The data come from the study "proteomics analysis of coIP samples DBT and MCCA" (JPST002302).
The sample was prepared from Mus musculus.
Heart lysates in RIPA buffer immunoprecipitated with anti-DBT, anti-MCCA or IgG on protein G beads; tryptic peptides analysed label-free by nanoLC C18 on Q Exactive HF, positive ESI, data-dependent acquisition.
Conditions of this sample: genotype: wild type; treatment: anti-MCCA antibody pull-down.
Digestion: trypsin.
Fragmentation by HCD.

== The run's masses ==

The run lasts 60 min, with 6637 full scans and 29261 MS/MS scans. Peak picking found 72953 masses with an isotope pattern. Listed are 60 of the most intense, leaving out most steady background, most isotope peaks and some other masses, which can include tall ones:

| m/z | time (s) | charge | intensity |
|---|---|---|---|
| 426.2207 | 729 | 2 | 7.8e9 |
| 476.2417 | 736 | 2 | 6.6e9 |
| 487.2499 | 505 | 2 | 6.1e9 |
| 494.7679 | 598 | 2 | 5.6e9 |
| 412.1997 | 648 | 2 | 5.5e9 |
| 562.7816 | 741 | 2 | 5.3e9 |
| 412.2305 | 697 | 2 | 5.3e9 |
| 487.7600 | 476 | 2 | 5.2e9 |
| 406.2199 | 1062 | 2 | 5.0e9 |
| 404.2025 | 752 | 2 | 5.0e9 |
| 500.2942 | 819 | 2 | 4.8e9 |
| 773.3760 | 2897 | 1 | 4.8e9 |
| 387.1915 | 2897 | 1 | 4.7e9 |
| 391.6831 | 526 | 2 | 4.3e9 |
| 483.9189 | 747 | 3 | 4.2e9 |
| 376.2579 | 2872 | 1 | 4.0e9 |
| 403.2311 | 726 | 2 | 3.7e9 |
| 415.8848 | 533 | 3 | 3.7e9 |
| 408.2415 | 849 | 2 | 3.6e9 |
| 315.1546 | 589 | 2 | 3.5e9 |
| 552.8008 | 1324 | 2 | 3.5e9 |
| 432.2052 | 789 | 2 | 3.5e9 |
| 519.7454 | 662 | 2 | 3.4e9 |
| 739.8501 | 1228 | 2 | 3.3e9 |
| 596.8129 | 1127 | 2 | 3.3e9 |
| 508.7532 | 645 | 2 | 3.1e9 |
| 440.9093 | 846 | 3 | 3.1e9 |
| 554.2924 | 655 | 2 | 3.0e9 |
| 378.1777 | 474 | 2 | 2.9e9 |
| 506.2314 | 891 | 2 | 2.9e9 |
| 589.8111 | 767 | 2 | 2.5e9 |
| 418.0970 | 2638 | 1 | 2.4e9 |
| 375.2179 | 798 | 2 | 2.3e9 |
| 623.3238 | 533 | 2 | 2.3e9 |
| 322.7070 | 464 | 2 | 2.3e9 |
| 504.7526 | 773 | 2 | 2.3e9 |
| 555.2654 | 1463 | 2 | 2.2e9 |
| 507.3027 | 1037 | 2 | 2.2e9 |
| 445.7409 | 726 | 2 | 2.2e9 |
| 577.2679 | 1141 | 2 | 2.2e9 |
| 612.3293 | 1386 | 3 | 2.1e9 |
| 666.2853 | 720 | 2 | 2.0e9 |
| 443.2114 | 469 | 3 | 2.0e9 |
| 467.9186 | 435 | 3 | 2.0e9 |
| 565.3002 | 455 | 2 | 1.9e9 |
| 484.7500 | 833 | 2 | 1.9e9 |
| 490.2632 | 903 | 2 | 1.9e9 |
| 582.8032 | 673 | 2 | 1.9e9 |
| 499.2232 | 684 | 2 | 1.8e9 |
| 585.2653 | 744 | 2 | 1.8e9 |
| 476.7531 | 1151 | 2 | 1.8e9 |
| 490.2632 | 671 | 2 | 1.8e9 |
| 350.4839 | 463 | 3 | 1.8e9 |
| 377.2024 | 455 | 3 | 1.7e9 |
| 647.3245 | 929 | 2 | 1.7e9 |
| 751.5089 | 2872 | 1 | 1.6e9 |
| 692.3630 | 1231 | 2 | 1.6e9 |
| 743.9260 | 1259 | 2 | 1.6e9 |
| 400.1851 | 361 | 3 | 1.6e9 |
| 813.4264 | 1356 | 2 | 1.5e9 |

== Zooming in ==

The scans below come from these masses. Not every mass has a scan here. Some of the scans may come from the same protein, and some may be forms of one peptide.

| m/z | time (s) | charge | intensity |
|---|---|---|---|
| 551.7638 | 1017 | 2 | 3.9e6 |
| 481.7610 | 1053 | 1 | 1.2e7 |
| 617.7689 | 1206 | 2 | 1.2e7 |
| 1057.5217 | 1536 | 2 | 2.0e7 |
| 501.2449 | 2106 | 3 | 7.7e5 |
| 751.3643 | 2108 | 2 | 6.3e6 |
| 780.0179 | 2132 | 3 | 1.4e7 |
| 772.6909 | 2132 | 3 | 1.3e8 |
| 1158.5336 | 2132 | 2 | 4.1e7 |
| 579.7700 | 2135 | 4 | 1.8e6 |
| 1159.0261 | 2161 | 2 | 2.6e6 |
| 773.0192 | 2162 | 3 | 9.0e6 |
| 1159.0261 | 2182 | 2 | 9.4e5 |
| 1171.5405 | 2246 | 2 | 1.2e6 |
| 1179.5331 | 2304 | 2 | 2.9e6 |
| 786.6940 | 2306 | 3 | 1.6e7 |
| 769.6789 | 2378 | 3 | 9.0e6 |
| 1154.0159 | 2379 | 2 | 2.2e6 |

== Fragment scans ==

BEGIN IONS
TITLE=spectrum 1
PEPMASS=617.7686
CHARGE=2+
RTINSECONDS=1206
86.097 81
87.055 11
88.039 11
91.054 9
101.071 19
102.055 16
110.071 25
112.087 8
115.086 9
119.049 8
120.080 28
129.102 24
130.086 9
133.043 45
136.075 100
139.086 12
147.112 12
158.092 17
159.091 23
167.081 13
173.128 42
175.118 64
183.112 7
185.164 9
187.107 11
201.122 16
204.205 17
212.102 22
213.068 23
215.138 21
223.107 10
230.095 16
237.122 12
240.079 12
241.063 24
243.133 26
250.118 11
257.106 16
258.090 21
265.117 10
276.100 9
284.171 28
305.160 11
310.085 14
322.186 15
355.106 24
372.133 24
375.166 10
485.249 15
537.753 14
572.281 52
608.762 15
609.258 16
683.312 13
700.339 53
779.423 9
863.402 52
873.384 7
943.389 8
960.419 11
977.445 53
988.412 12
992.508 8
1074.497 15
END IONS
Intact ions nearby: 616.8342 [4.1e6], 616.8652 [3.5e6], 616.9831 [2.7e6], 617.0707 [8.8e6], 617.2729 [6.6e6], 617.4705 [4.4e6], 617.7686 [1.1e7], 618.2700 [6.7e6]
Assignments:
175.12	y1 +R
322.19	y2 +F
485.25	y3 +Y
572.28	y4 +S
700.34	y5 +Q
863.40	y6 +Y
977.45	y7 +N
1074.50	y8 +P
537.75	y8^2
258.09	b2 +C[+57.0215]P
372.13	b3 +N
158.09	y1-17
305.16	y2-17
683.31	y5-17
960.42	y7-17
240.08	b2-18
355.11	b3-17
133.04	a1
230.10	a2
608.76	prec-18^2
609.26	prec-17^2
212.10	int(PN)
375.17	int(PNY)
87.06	immonium N
101.07	immonium Q
112.09	immonium R-17
120.08	immonium F
136.08	immonium Y
Call: C[+57.0215]PNYQSYFR
Probability: 0.99

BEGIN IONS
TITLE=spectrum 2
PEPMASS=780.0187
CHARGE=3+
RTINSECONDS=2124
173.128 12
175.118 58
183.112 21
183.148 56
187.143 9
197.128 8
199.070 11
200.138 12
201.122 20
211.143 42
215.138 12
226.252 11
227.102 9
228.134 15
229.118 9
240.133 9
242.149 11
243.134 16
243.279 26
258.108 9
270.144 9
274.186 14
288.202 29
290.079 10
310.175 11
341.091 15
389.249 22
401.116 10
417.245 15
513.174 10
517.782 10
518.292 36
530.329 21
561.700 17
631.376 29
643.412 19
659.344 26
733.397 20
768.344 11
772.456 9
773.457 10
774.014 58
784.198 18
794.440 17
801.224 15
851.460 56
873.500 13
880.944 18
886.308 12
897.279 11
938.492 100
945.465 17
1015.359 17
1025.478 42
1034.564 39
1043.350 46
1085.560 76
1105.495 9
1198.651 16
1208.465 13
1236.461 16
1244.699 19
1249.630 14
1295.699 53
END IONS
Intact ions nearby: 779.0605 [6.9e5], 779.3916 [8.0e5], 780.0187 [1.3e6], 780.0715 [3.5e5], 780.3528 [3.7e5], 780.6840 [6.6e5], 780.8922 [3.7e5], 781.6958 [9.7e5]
Assignments:
175.12	y1 +R
288.20	y2 +L
389.25	y3 +T
518.29	y4 +E
631.38	y5 +I
794.44	y6 +Y
851.46	y7 +G
938.49	y8 +S
1085.56	y9 +F
1198.65	y10 +L
1295.70	y11 +P
945.47	y16^2
1025.48	y17^2 +C[+57.0215]
1105.50	y18^2 +C[+57.0215]
801.22	b6
1043.35	b8 +LE
784.20	b6-17
897.28	b7-17
1236.46	b10-17
1015.36	a8
774.01	prec-18^3
183.15	int(PL-28)
187.14	int(TL-28)
197.13	int(TL-18)
200.14	int(NL-28)
211.14	int(PL)
215.14	int(TL)
227.10	int(EP)
228.13	int(NL)
243.13	int(LE)
Call: QC[+57.0215]C[+57.0215]ESNLEPLFSGYIETLR with a sodium ion in place of a proton (+21.982 Da) (unlocalised)
Probability: 0.90

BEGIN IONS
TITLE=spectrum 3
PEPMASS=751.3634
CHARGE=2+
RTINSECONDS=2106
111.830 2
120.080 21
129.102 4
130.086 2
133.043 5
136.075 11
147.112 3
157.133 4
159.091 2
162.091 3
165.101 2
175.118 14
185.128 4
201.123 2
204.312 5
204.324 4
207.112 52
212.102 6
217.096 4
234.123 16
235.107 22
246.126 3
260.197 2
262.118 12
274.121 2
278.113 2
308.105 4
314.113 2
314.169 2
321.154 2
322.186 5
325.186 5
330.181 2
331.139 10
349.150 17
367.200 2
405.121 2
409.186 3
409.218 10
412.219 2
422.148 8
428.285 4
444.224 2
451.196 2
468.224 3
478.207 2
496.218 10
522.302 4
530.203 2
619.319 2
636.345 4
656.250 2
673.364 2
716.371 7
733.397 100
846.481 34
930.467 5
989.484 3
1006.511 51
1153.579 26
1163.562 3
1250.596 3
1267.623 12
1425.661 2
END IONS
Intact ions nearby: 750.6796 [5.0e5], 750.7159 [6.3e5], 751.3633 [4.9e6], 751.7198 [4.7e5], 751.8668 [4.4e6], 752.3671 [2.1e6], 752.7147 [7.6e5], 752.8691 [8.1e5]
Assignments:
175.12	y1 +R
322.19	y2 +F
409.22	y3 +S
522.30	y4 +L
636.35	y5 +N
733.40	y6 +P
367.20	y6^2
846.48	y7 +L
1006.51	y8 +C[+57.0215]
1153.58	y9 +F
1267.62	y10 +N
235.11	b2 +SF
349.15	b3 +N
496.22	b4 +F
656.25	b5 +C[+57.0215]
619.32	y5-17
716.37	y6-17
989.48	y8-17
1250.60	y10-17
217.10	b2-18
331.14	b3-18
478.21	b4-18
207.11	a2
321.15	a3
468.22	a4
201.12	int(LS)
212.10	int(PN)
234.12	int(FN-28)
246.13	int(C[+57.0215]L-28)
262.12	int(FN)
274.12	int(C[+57.0215]L)
308.11	int(FC[+57.0215])
325.19	int(LPN)
409.19	int(FNF)
412.22	int(PNLS)
422.15	int(NFC[+57.0215])
120.08	immonium F
133.04	immonium C(cam)
Call: SFNFC[+57.0215]LPNLSFR
Probability: 0.99

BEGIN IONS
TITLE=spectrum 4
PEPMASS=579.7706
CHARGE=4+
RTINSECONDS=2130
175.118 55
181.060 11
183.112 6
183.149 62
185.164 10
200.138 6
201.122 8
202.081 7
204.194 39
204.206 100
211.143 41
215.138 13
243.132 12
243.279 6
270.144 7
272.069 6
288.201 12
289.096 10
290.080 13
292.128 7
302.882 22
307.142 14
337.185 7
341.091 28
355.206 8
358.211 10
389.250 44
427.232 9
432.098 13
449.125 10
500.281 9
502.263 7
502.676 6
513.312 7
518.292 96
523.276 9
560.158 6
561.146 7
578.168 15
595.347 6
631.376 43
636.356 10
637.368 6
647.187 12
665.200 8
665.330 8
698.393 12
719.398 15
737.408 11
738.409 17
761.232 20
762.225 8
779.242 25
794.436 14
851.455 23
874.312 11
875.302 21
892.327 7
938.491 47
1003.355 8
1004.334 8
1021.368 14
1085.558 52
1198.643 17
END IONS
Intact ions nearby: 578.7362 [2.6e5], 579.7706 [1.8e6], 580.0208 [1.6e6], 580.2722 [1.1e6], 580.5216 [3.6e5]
Relative to scan 2, the neutral mass is about 21.98 Da lighter. The peaks in common include that scan's y3, y4, y5, y6, y7, y8, y9 and y10. Shifted by that mass: scan 2's b6 to 779.24, b8 to 1021.37.
Assignments:
175.12	y1 +R
288.20	y2 +L
389.25	y3 +T
518.29	y4 +E
631.38	y5 +I
794.44	y6 +Y
851.46	y7 +G
938.49	y8 +S
1085.56	y9 +F
1198.64	y10 +L
289.10	b2 +QC[+57.0215]
449.13	b3 +C[+57.0215]
578.17	b4 +E
665.20	b5 +S
779.24	b6 +N
892.33	b7 +L
1021.37	b8 +E
500.28	y4-18
272.07	b2-17
432.10	b3-17
560.16	b4-18
561.15	b4-17
647.19	b5-18
761.23	b6-18
874.31	b7-18
875.30	b7-17
1003.36	b8-18
1004.33	b8-17
183.15	int(PL-28)
202.08	int(SN)
211.14	int(PL)
215.14	int(TL)
243.13	int(LE)
290.08	int(C[+57.0215]E)
292.13	int(FSG)
358.21	int(PLF)
502.26	int(PLFSG)
665.33	int(PLFSGY)
Call: QC[+57.0215]C[+57.0215]ESNLEPLFSGYIETLR
Probability: 0.99

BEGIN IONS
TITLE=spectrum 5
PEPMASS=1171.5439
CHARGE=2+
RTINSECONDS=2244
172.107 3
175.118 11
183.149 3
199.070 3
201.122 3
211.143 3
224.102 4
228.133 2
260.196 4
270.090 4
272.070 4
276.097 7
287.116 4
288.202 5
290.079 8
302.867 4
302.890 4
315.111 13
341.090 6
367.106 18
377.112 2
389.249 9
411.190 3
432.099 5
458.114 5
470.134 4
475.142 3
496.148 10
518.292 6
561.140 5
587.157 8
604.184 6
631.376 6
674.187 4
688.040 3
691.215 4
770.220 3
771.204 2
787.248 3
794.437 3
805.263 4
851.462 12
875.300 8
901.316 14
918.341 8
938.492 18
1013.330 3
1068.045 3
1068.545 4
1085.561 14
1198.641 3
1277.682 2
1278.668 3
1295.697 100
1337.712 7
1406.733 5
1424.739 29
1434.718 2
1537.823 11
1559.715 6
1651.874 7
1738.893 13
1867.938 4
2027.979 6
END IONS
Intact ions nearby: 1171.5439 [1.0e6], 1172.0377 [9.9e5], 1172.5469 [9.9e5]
Compared with scan 4, this peptide measures about 26.02 Da heavier. Shared peaks include scan 4's y3, y4, y5, y6, y7, y8, y9 and y10. Moved by the same mass: that scan's b2 to 315.11, b3 to 475.14, b4 to 604.18, b5 to 691.22, b6 to 805.26.
Assignments:
175.12	y1 +R
288.20	y2 +L
389.25	y3 +T
518.29	y4 +E
631.38	y5 +I
794.44	y6 +Y
851.46	y7 +G
938.49	y8 +S
1085.56	y9 +F
1198.64	y10 +L
1295.70	y11 +P
1424.74	y12 +E
1537.82	y13 +L
1651.87	y14 +N
1738.89	y15 +S
1867.94	y16 +E
2027.98	y17 +C[+57.0215]
315.11	b2 +[+26.0157]-QC[+57.0215]
475.14	b3 +C[+57.0215]
604.18	b4 +E
691.22	b5 +S
805.26	b6 +N
918.34	b7 +L
1277.68	y11-18
1278.67	y11-17
1406.73	y12-18
458.11	b3-17
587.16	b4-17
674.19	b5-17
787.25	b6-18
901.32	b7-17
287.12	a2
183.15	int(PL-28)
211.14	int(PL)
228.13	int(NL)
272.07	int(C[+57.0215]E-18)
290.08	int(C[+57.0215]E)
377.11	int(C[+57.0215]ES)
Call: [+26.0157]-QC[+57.0215]C[+57.0215]ESNLEPLFSGYIETLR
Probability: 0.85

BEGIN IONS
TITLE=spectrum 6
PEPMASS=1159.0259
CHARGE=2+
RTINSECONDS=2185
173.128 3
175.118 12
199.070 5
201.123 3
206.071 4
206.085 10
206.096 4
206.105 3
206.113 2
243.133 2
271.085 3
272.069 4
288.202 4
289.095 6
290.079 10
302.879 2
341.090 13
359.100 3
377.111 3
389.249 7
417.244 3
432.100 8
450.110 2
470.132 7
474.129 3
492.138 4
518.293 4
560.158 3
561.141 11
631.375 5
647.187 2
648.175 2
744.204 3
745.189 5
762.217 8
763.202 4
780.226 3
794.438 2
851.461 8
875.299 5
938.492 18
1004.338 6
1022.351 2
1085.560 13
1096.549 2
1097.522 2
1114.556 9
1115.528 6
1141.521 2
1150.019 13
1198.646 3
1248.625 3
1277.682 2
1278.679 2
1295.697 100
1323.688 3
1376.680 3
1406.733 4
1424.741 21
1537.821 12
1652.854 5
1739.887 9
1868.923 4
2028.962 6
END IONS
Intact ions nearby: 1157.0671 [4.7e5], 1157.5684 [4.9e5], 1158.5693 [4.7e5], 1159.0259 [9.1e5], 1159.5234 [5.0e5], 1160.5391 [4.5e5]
Against scan 4, this peptide measures about 0.98 Da heavier. Shared peaks include that scan's y3, y4, y5, y6, y7, y8, y9 and y10. Moved by the same mass: scan 4's b6 to 780.23, b8 to 1022.35.
Assignments:
175.12	y1 +R
288.20	y2 +L
389.25	y3 +T
518.29	y4 +E
631.38	y5 +I
794.44	y6 +Y
851.46	y7 +G
938.49	y8 +S
1085.56	y9 +F
1198.65	y10 +L
1295.70	y11 +P
1424.74	y12 +E
1537.82	y13 +L
1652.85	y14 +N[+0.9840]
1739.89	y15 +S
1868.92	y16 +E
2028.96	y17 +C[+57.0215]
289.10	b2 +QC[+57.0215]
780.23	b6
1022.35	b8 +LE
1277.68	y11-18
1278.68	y11-17
1406.73	y12-18
271.09	b2-18
272.07	b2-17
432.10	b3-17
560.16	b4-18
561.14	b4-17
647.19	b5-18
648.18	b5-17
762.22	b6-18
763.20	b6-17
875.30	b7-18
1004.34	b8-18
1150.02	prec-18^2
243.13	int(LE)
290.08	int(C[+57.0215]E)
359.10	int(C[+57.0215]ES-18)
377.11	int(C[+57.0215]ES)
450.11	int(C[+57.0215]C[+57.0215]E)
492.14	int(C[+57.0215]ESN[+0.9840])
Call: QC[+57.0215]C[+57.0215]ESN[+0.9840]LEPLFSGYIETLR
Probability: 0.99

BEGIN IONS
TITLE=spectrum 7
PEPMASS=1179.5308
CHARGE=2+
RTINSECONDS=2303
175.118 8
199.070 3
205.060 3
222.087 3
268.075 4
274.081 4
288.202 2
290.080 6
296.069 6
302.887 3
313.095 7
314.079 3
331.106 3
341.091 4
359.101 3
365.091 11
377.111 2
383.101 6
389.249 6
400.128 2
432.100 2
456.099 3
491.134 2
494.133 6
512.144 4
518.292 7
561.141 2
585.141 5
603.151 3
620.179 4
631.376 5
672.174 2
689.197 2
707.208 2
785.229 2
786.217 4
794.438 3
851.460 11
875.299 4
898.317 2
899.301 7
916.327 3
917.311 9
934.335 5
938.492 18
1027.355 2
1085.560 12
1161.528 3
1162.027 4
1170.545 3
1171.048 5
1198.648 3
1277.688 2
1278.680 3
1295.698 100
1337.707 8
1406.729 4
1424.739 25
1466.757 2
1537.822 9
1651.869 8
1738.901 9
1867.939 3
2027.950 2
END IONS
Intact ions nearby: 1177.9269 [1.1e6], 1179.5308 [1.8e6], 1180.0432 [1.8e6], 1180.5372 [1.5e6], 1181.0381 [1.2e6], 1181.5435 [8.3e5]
Against scan 4, this peptide measures about 41.99 Da heavier. Shared peaks include that scan's y3, y4, y5, y6, y7, y8, y9 and y10. Moved by the same mass: that scan's b5 to 707.21, b7 to 934.34.
Assignments:
175.12	y1 +R
288.20	y2 +L
389.25	y3 +T
518.29	y4 +E
631.38	y5 +I
794.44	y6 +Y
851.46	y7 +G
938.49	y8 +S
1085.56	y9 +F
1198.65	y10 +L
1295.70	y11 +P
1424.74	y12 +E
1537.82	y13 +L
1651.87	y14 +N
1738.90	y15 +S
1867.94	y16 +E
331.11	b2 +[+42.0106]-QC[+57.0215]
491.13	b3 +C[+57.0215]
620.18	b4 +E
707.21	b5 +S
934.34	b7 +NL
1277.69	y11-18
1278.68	y11-17
1406.73	y12-18
313.10	b2-18
314.08	b2-17
603.15	b4-17
689.20	b5-18
916.33	b7-18
917.31	b7-17
290.08	int(C[+57.0215]E)
359.10	int(C[+57.0215]ES-18)
377.11	int(C[+57.0215]ES)
Call: [+42.0106]-QC[+57.0215]C[+57.0215]ESNLEPLFSGYIETLR
Probability: 0.80

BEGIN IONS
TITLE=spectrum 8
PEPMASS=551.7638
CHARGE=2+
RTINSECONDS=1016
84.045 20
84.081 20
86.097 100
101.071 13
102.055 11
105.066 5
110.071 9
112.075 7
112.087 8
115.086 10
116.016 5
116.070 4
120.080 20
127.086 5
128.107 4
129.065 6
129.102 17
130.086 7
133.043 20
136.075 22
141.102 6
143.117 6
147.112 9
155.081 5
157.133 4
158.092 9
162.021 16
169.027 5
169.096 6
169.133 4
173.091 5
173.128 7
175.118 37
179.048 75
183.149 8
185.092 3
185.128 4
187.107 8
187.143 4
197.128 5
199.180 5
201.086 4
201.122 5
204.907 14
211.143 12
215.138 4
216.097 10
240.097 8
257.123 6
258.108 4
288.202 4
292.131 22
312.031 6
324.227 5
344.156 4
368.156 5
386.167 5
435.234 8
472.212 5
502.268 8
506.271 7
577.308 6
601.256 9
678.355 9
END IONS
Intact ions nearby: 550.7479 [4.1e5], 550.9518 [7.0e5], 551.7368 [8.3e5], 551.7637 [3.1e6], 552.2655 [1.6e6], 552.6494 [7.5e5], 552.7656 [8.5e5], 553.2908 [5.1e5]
Assignments:
179.05	y1 +C[+57.0215]
292.13	y2 +L
502.27	y4 +PL
216.10	b2 +SQ
344.16	b3 +Q
472.21	b4 +Q
601.26	b5 +E
324.23	int(PLL)
368.16	int(QQE-18)
386.17	int(QQE)
84.05	immonium E-18
86.10	immonium L/I
101.07	immonium Q
102.06	immonium E
133.04	immonium C(cam)
Call: SQQQEPLLC[+57.0215]
Probability: 0.99

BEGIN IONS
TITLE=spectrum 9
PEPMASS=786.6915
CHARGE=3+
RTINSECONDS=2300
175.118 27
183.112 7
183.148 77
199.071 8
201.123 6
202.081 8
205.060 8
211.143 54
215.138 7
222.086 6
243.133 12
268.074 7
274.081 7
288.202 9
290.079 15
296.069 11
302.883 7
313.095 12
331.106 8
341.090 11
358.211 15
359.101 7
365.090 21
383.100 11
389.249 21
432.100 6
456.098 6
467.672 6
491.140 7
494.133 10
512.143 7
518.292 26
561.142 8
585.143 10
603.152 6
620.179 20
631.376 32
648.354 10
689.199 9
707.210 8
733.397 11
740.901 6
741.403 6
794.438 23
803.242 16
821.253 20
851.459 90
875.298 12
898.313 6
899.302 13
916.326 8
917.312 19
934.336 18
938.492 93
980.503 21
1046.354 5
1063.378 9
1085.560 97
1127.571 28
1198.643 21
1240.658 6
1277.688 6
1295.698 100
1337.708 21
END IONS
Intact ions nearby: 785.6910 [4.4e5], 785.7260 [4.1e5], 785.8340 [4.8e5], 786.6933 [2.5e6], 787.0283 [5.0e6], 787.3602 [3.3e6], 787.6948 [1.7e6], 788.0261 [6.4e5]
Compared with scan 4, this peptide measures about 42.00 Da heavier. The peaks in common include that scan's y3, y4, y5, y6, y7, y8, y9 and y10. Shifted by that mass: that scan's b4 to 620.18, b5 to 707.21, b6 to 821.25, b7 to 934.34, b8 to 1063.38.
Assignments:
175.12	y1 +R
288.20	y2 +L
389.25	y3 +T
518.29	y4 +E
631.38	y5 +I
794.44	y6 +Y
851.46	y7 +G
938.49	y8 +S
1085.56	y9 +F
1198.64	y10 +L
1295.70	y11 +P
648.35	y11^2
331.11	b2 +[+42.0106]-QC[+57.0215]
491.14	b3 +C[+57.0215]
620.18	b4 +E
707.21	b5 +S
821.25	b6 +N
934.34	b7 +L
1063.38	b8 +E
1277.69	y11-18
313.10	b2-18
603.15	b4-17
689.20	b5-18
803.24	b6-18
916.33	b7-18
917.31	b7-17
1046.35	b8-17
183.15	int(PL-28)
202.08	int(SN)
211.14	int(PL)
215.14	int(TL)
243.13	int(LE)
290.08	int(C[+57.0215]E)
358.21	int(PLF)
Call: [+42.0106]-QC[+57.0215]C[+57.0215]ESNLEPLFSGYIETLR
Probability: 0.85

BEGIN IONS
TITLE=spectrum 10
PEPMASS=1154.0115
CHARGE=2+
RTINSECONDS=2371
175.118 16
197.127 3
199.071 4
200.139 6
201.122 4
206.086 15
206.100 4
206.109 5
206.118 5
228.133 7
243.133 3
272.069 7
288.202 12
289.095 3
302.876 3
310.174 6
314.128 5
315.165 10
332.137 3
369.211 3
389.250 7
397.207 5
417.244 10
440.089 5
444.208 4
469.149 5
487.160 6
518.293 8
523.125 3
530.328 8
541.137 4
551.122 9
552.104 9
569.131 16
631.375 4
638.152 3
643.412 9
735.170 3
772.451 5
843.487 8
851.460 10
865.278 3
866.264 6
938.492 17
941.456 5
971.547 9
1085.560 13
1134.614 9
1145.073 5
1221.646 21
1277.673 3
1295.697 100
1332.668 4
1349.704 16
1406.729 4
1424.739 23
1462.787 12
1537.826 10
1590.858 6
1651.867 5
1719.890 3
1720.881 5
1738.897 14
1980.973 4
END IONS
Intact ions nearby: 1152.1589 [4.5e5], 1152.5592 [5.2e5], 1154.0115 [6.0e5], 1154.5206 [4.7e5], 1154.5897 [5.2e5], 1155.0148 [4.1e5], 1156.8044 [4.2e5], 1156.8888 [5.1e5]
Relative to scan 4, the neutral mass is about 9.04 Da lighter. Recurring here: that scan's y1, y2, y3, y4, y5, y7, y8 and y9. Moved by the same mass: that scan's b3 to 440.09, b4 to 569.13.
Assignments:
175.12	y1 +R
288.20	y2 +L
389.25	y3 +T
518.29	y4 +E
631.38	y5 +I
851.46	y7 +GY
938.49	y8 +S
1085.56	y9 +F
1295.70	y11 +PL
1424.74	y12 +E
1537.83	y13 +L
1651.87	y14 +N
1738.90	y15 +S
289.10	b2 +QC[+57.0215]
440.09	b3 +C[+47.9847]
569.13	b4 +E
1406.73	y12-18
1720.88	y15-18
272.07	b2-17
551.12	b4-18
552.10	b4-17
638.15	b5-18
865.28	b7-18
866.26	b7-17
541.14	a4
200.14	int(NL-28)
228.13	int(NL)
243.13	int(LE)
315.17	int(SNL)
444.21	int(ESNL)
Call: QC[+57.0215]C[+47.9847]ESNLEPLFSGYIETLR
Probability: 0.90

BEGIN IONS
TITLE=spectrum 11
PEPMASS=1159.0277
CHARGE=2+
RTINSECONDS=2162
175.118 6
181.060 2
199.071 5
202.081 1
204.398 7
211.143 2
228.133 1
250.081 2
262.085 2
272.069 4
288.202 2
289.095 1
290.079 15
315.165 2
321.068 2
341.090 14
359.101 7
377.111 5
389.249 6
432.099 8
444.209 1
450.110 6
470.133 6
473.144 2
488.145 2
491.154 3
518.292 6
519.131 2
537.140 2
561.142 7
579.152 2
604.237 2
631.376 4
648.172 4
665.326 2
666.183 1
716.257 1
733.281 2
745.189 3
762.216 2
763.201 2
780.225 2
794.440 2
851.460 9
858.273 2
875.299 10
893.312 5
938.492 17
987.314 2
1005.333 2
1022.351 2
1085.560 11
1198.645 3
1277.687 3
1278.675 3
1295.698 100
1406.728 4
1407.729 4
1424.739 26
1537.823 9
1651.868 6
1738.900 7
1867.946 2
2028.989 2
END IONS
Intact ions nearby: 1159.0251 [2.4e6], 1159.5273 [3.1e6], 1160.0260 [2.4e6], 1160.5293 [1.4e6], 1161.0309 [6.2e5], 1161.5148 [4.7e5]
The same precursor as scan 6 and at about the same time. A modification may sit on another residue here, which would move the fragments between the two sites. The peaks in common include scan 6's y6, y7, y8, y9, y10, y11, y12 and y13.
Assignments:
175.12	y1 +R
288.20	y2 +L
389.25	y3 +T
518.29	y4 +E
631.38	y5 +I
794.44	y6 +Y
851.46	y7 +G
938.49	y8 +S
1085.56	y9 +F
1198.65	y10 +L
1295.70	y11 +P
1424.74	y12 +E
1537.82	y13 +L
1651.87	y14 +N
1738.90	y15 +S
1867.95	y16 +E
290.08	b2 +Q[+0.9840]C[+57.0215]
450.11	b3 +C[+57.0215]
579.15	b4 +E
666.18	b5 +S
780.23	b6 +N
893.31	b7 +L
1022.35	b8 +E
1277.69	y11-18
1278.68	y11-17
1406.73	y12-18
272.07	b2-18
432.10	b3-18
561.14	b4-18
648.17	b5-18
762.22	b6-18
763.20	b6-17
875.30	b7-18
1005.33	b8-17
262.09	a2
202.08	int(SN)
211.14	int(PL)
228.13	int(NL)
315.17	int(SNL)
321.07	int(C[+57.0215]C[+57.0215])
359.10	int(C[+57.0215]ES-18)
377.11	int(C[+57.0215]ES)
444.21	int(ESNL)
491.15	int(C[+57.0215]ESN)
537.14	int(C[+57.0215]C[+57.0215]ES)
665.33	int(PLFSGY)
1407.73	y12-18+i
Call: Q[+0.9840]C[+57.0215]C[+57.0215]ESNLEPLFSGYIETLR
Probability: 0.99

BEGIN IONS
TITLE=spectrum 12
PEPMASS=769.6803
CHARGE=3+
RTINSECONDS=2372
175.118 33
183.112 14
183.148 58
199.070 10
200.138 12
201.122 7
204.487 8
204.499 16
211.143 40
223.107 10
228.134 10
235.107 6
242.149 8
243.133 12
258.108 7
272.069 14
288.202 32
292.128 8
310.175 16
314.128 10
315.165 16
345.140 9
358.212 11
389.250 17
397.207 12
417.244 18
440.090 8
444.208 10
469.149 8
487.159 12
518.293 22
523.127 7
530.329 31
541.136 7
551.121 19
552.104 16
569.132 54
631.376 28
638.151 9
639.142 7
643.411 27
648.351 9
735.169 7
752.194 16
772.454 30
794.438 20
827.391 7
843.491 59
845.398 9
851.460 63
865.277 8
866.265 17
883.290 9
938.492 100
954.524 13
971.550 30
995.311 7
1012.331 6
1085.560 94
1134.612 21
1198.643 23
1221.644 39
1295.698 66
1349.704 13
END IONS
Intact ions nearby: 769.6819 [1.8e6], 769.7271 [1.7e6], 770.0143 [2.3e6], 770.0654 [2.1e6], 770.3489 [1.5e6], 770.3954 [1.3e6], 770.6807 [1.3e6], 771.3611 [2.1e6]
The same neutral mass as scan 10, at another charge and at about the same time. Recurring here: that scan's y2, y3, y4, y5, y7, y8, y9 and y11.
Assignments:
175.12	y1 +R
288.20	y2 +L
389.25	y3 +T
518.29	y4 +E
631.38	y5 +I
794.44	y6 +Y
851.46	y7 +G
938.49	y8 +S
1085.56	y9 +F
1198.64	y10 +L
1295.70	y11 +P
648.35	y11^2
440.09	b3 +QC[+57.0215]C[+47.9847]
569.13	b4 +E
883.29	b7 +SNL
1012.33	b8 +E
272.07	b2-17
551.12	b4-18
552.10	b4-17
638.15	b5-18
639.14	b5-17
752.19	b6-18
865.28	b7-18
866.27	b7-17
995.31	b8-17
541.14	a4
183.15	int(PL-28)
200.14	int(NL-28)
211.14	int(PL)
228.13	int(NL)
235.11	int(FS)
243.13	int(LE)
292.13	int(FSG)
315.17	int(SNL)
358.21	int(PLF)
444.21	int(ESNL)
Call: QC[+57.0215]C[+47.9847]ESNLEPLFSGYIETLR
Probability: 0.90

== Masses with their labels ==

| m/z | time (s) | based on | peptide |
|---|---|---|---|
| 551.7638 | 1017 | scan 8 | SQQQEPLLC[+57.0215] |
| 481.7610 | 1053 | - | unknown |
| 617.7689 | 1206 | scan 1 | C[+57.0215]PNYQSYFR |
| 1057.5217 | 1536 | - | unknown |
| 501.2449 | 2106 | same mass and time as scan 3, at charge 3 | SFNFC[+57.0215]LPNLSFR |
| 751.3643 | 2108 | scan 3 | SFNFC[+57.0215]LPNLSFR |
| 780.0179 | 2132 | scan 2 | QC[+57.0215]C[+57.0215]ESNLEPLFSGYIETLR, carrying a sodium ion in place of a proton (+21.982 Da) at an undetermined site |
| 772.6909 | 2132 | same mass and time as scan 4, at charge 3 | QC[+57.0215]C[+57.0215]ESNLEPLFSGYIETLR |
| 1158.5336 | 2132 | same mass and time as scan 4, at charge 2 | QC[+57.0215]C[+57.0215]ESNLEPLFSGYIETLR |
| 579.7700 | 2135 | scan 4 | QC[+57.0215]C[+57.0215]ESNLEPLFSGYIETLR |
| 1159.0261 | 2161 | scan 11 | Q[+0.9840]C[+57.0215]C[+57.0215]ESNLEPLFSGYIETLR |
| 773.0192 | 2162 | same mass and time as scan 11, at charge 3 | Q[+0.9840]C[+57.0215]C[+57.0215]ESNLEPLFSGYIETLR |
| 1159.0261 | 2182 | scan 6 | QC[+57.0215]C[+57.0215]ESN[+0.9840]LEPLFSGYIETLR |
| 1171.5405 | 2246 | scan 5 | [+26.0157]-QC[+57.0215]C[+57.0215]ESNLEPLFSGYIETLR |
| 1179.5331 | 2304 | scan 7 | [+42.0106]-QC[+57.0215]C[+57.0215]ESNLEPLFSGYIETLR (uncertain) |
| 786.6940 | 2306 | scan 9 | [+42.0106]-QC[+57.0215]C[+57.0215]ESNLEPLFSGYIETLR |
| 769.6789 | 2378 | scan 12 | QC[+57.0215]C[+47.9847]ESNLEPLFSGYIETLR |
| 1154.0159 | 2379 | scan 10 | QC[+57.0215]C[+47.9847]ESNLEPLFSGYIETLR |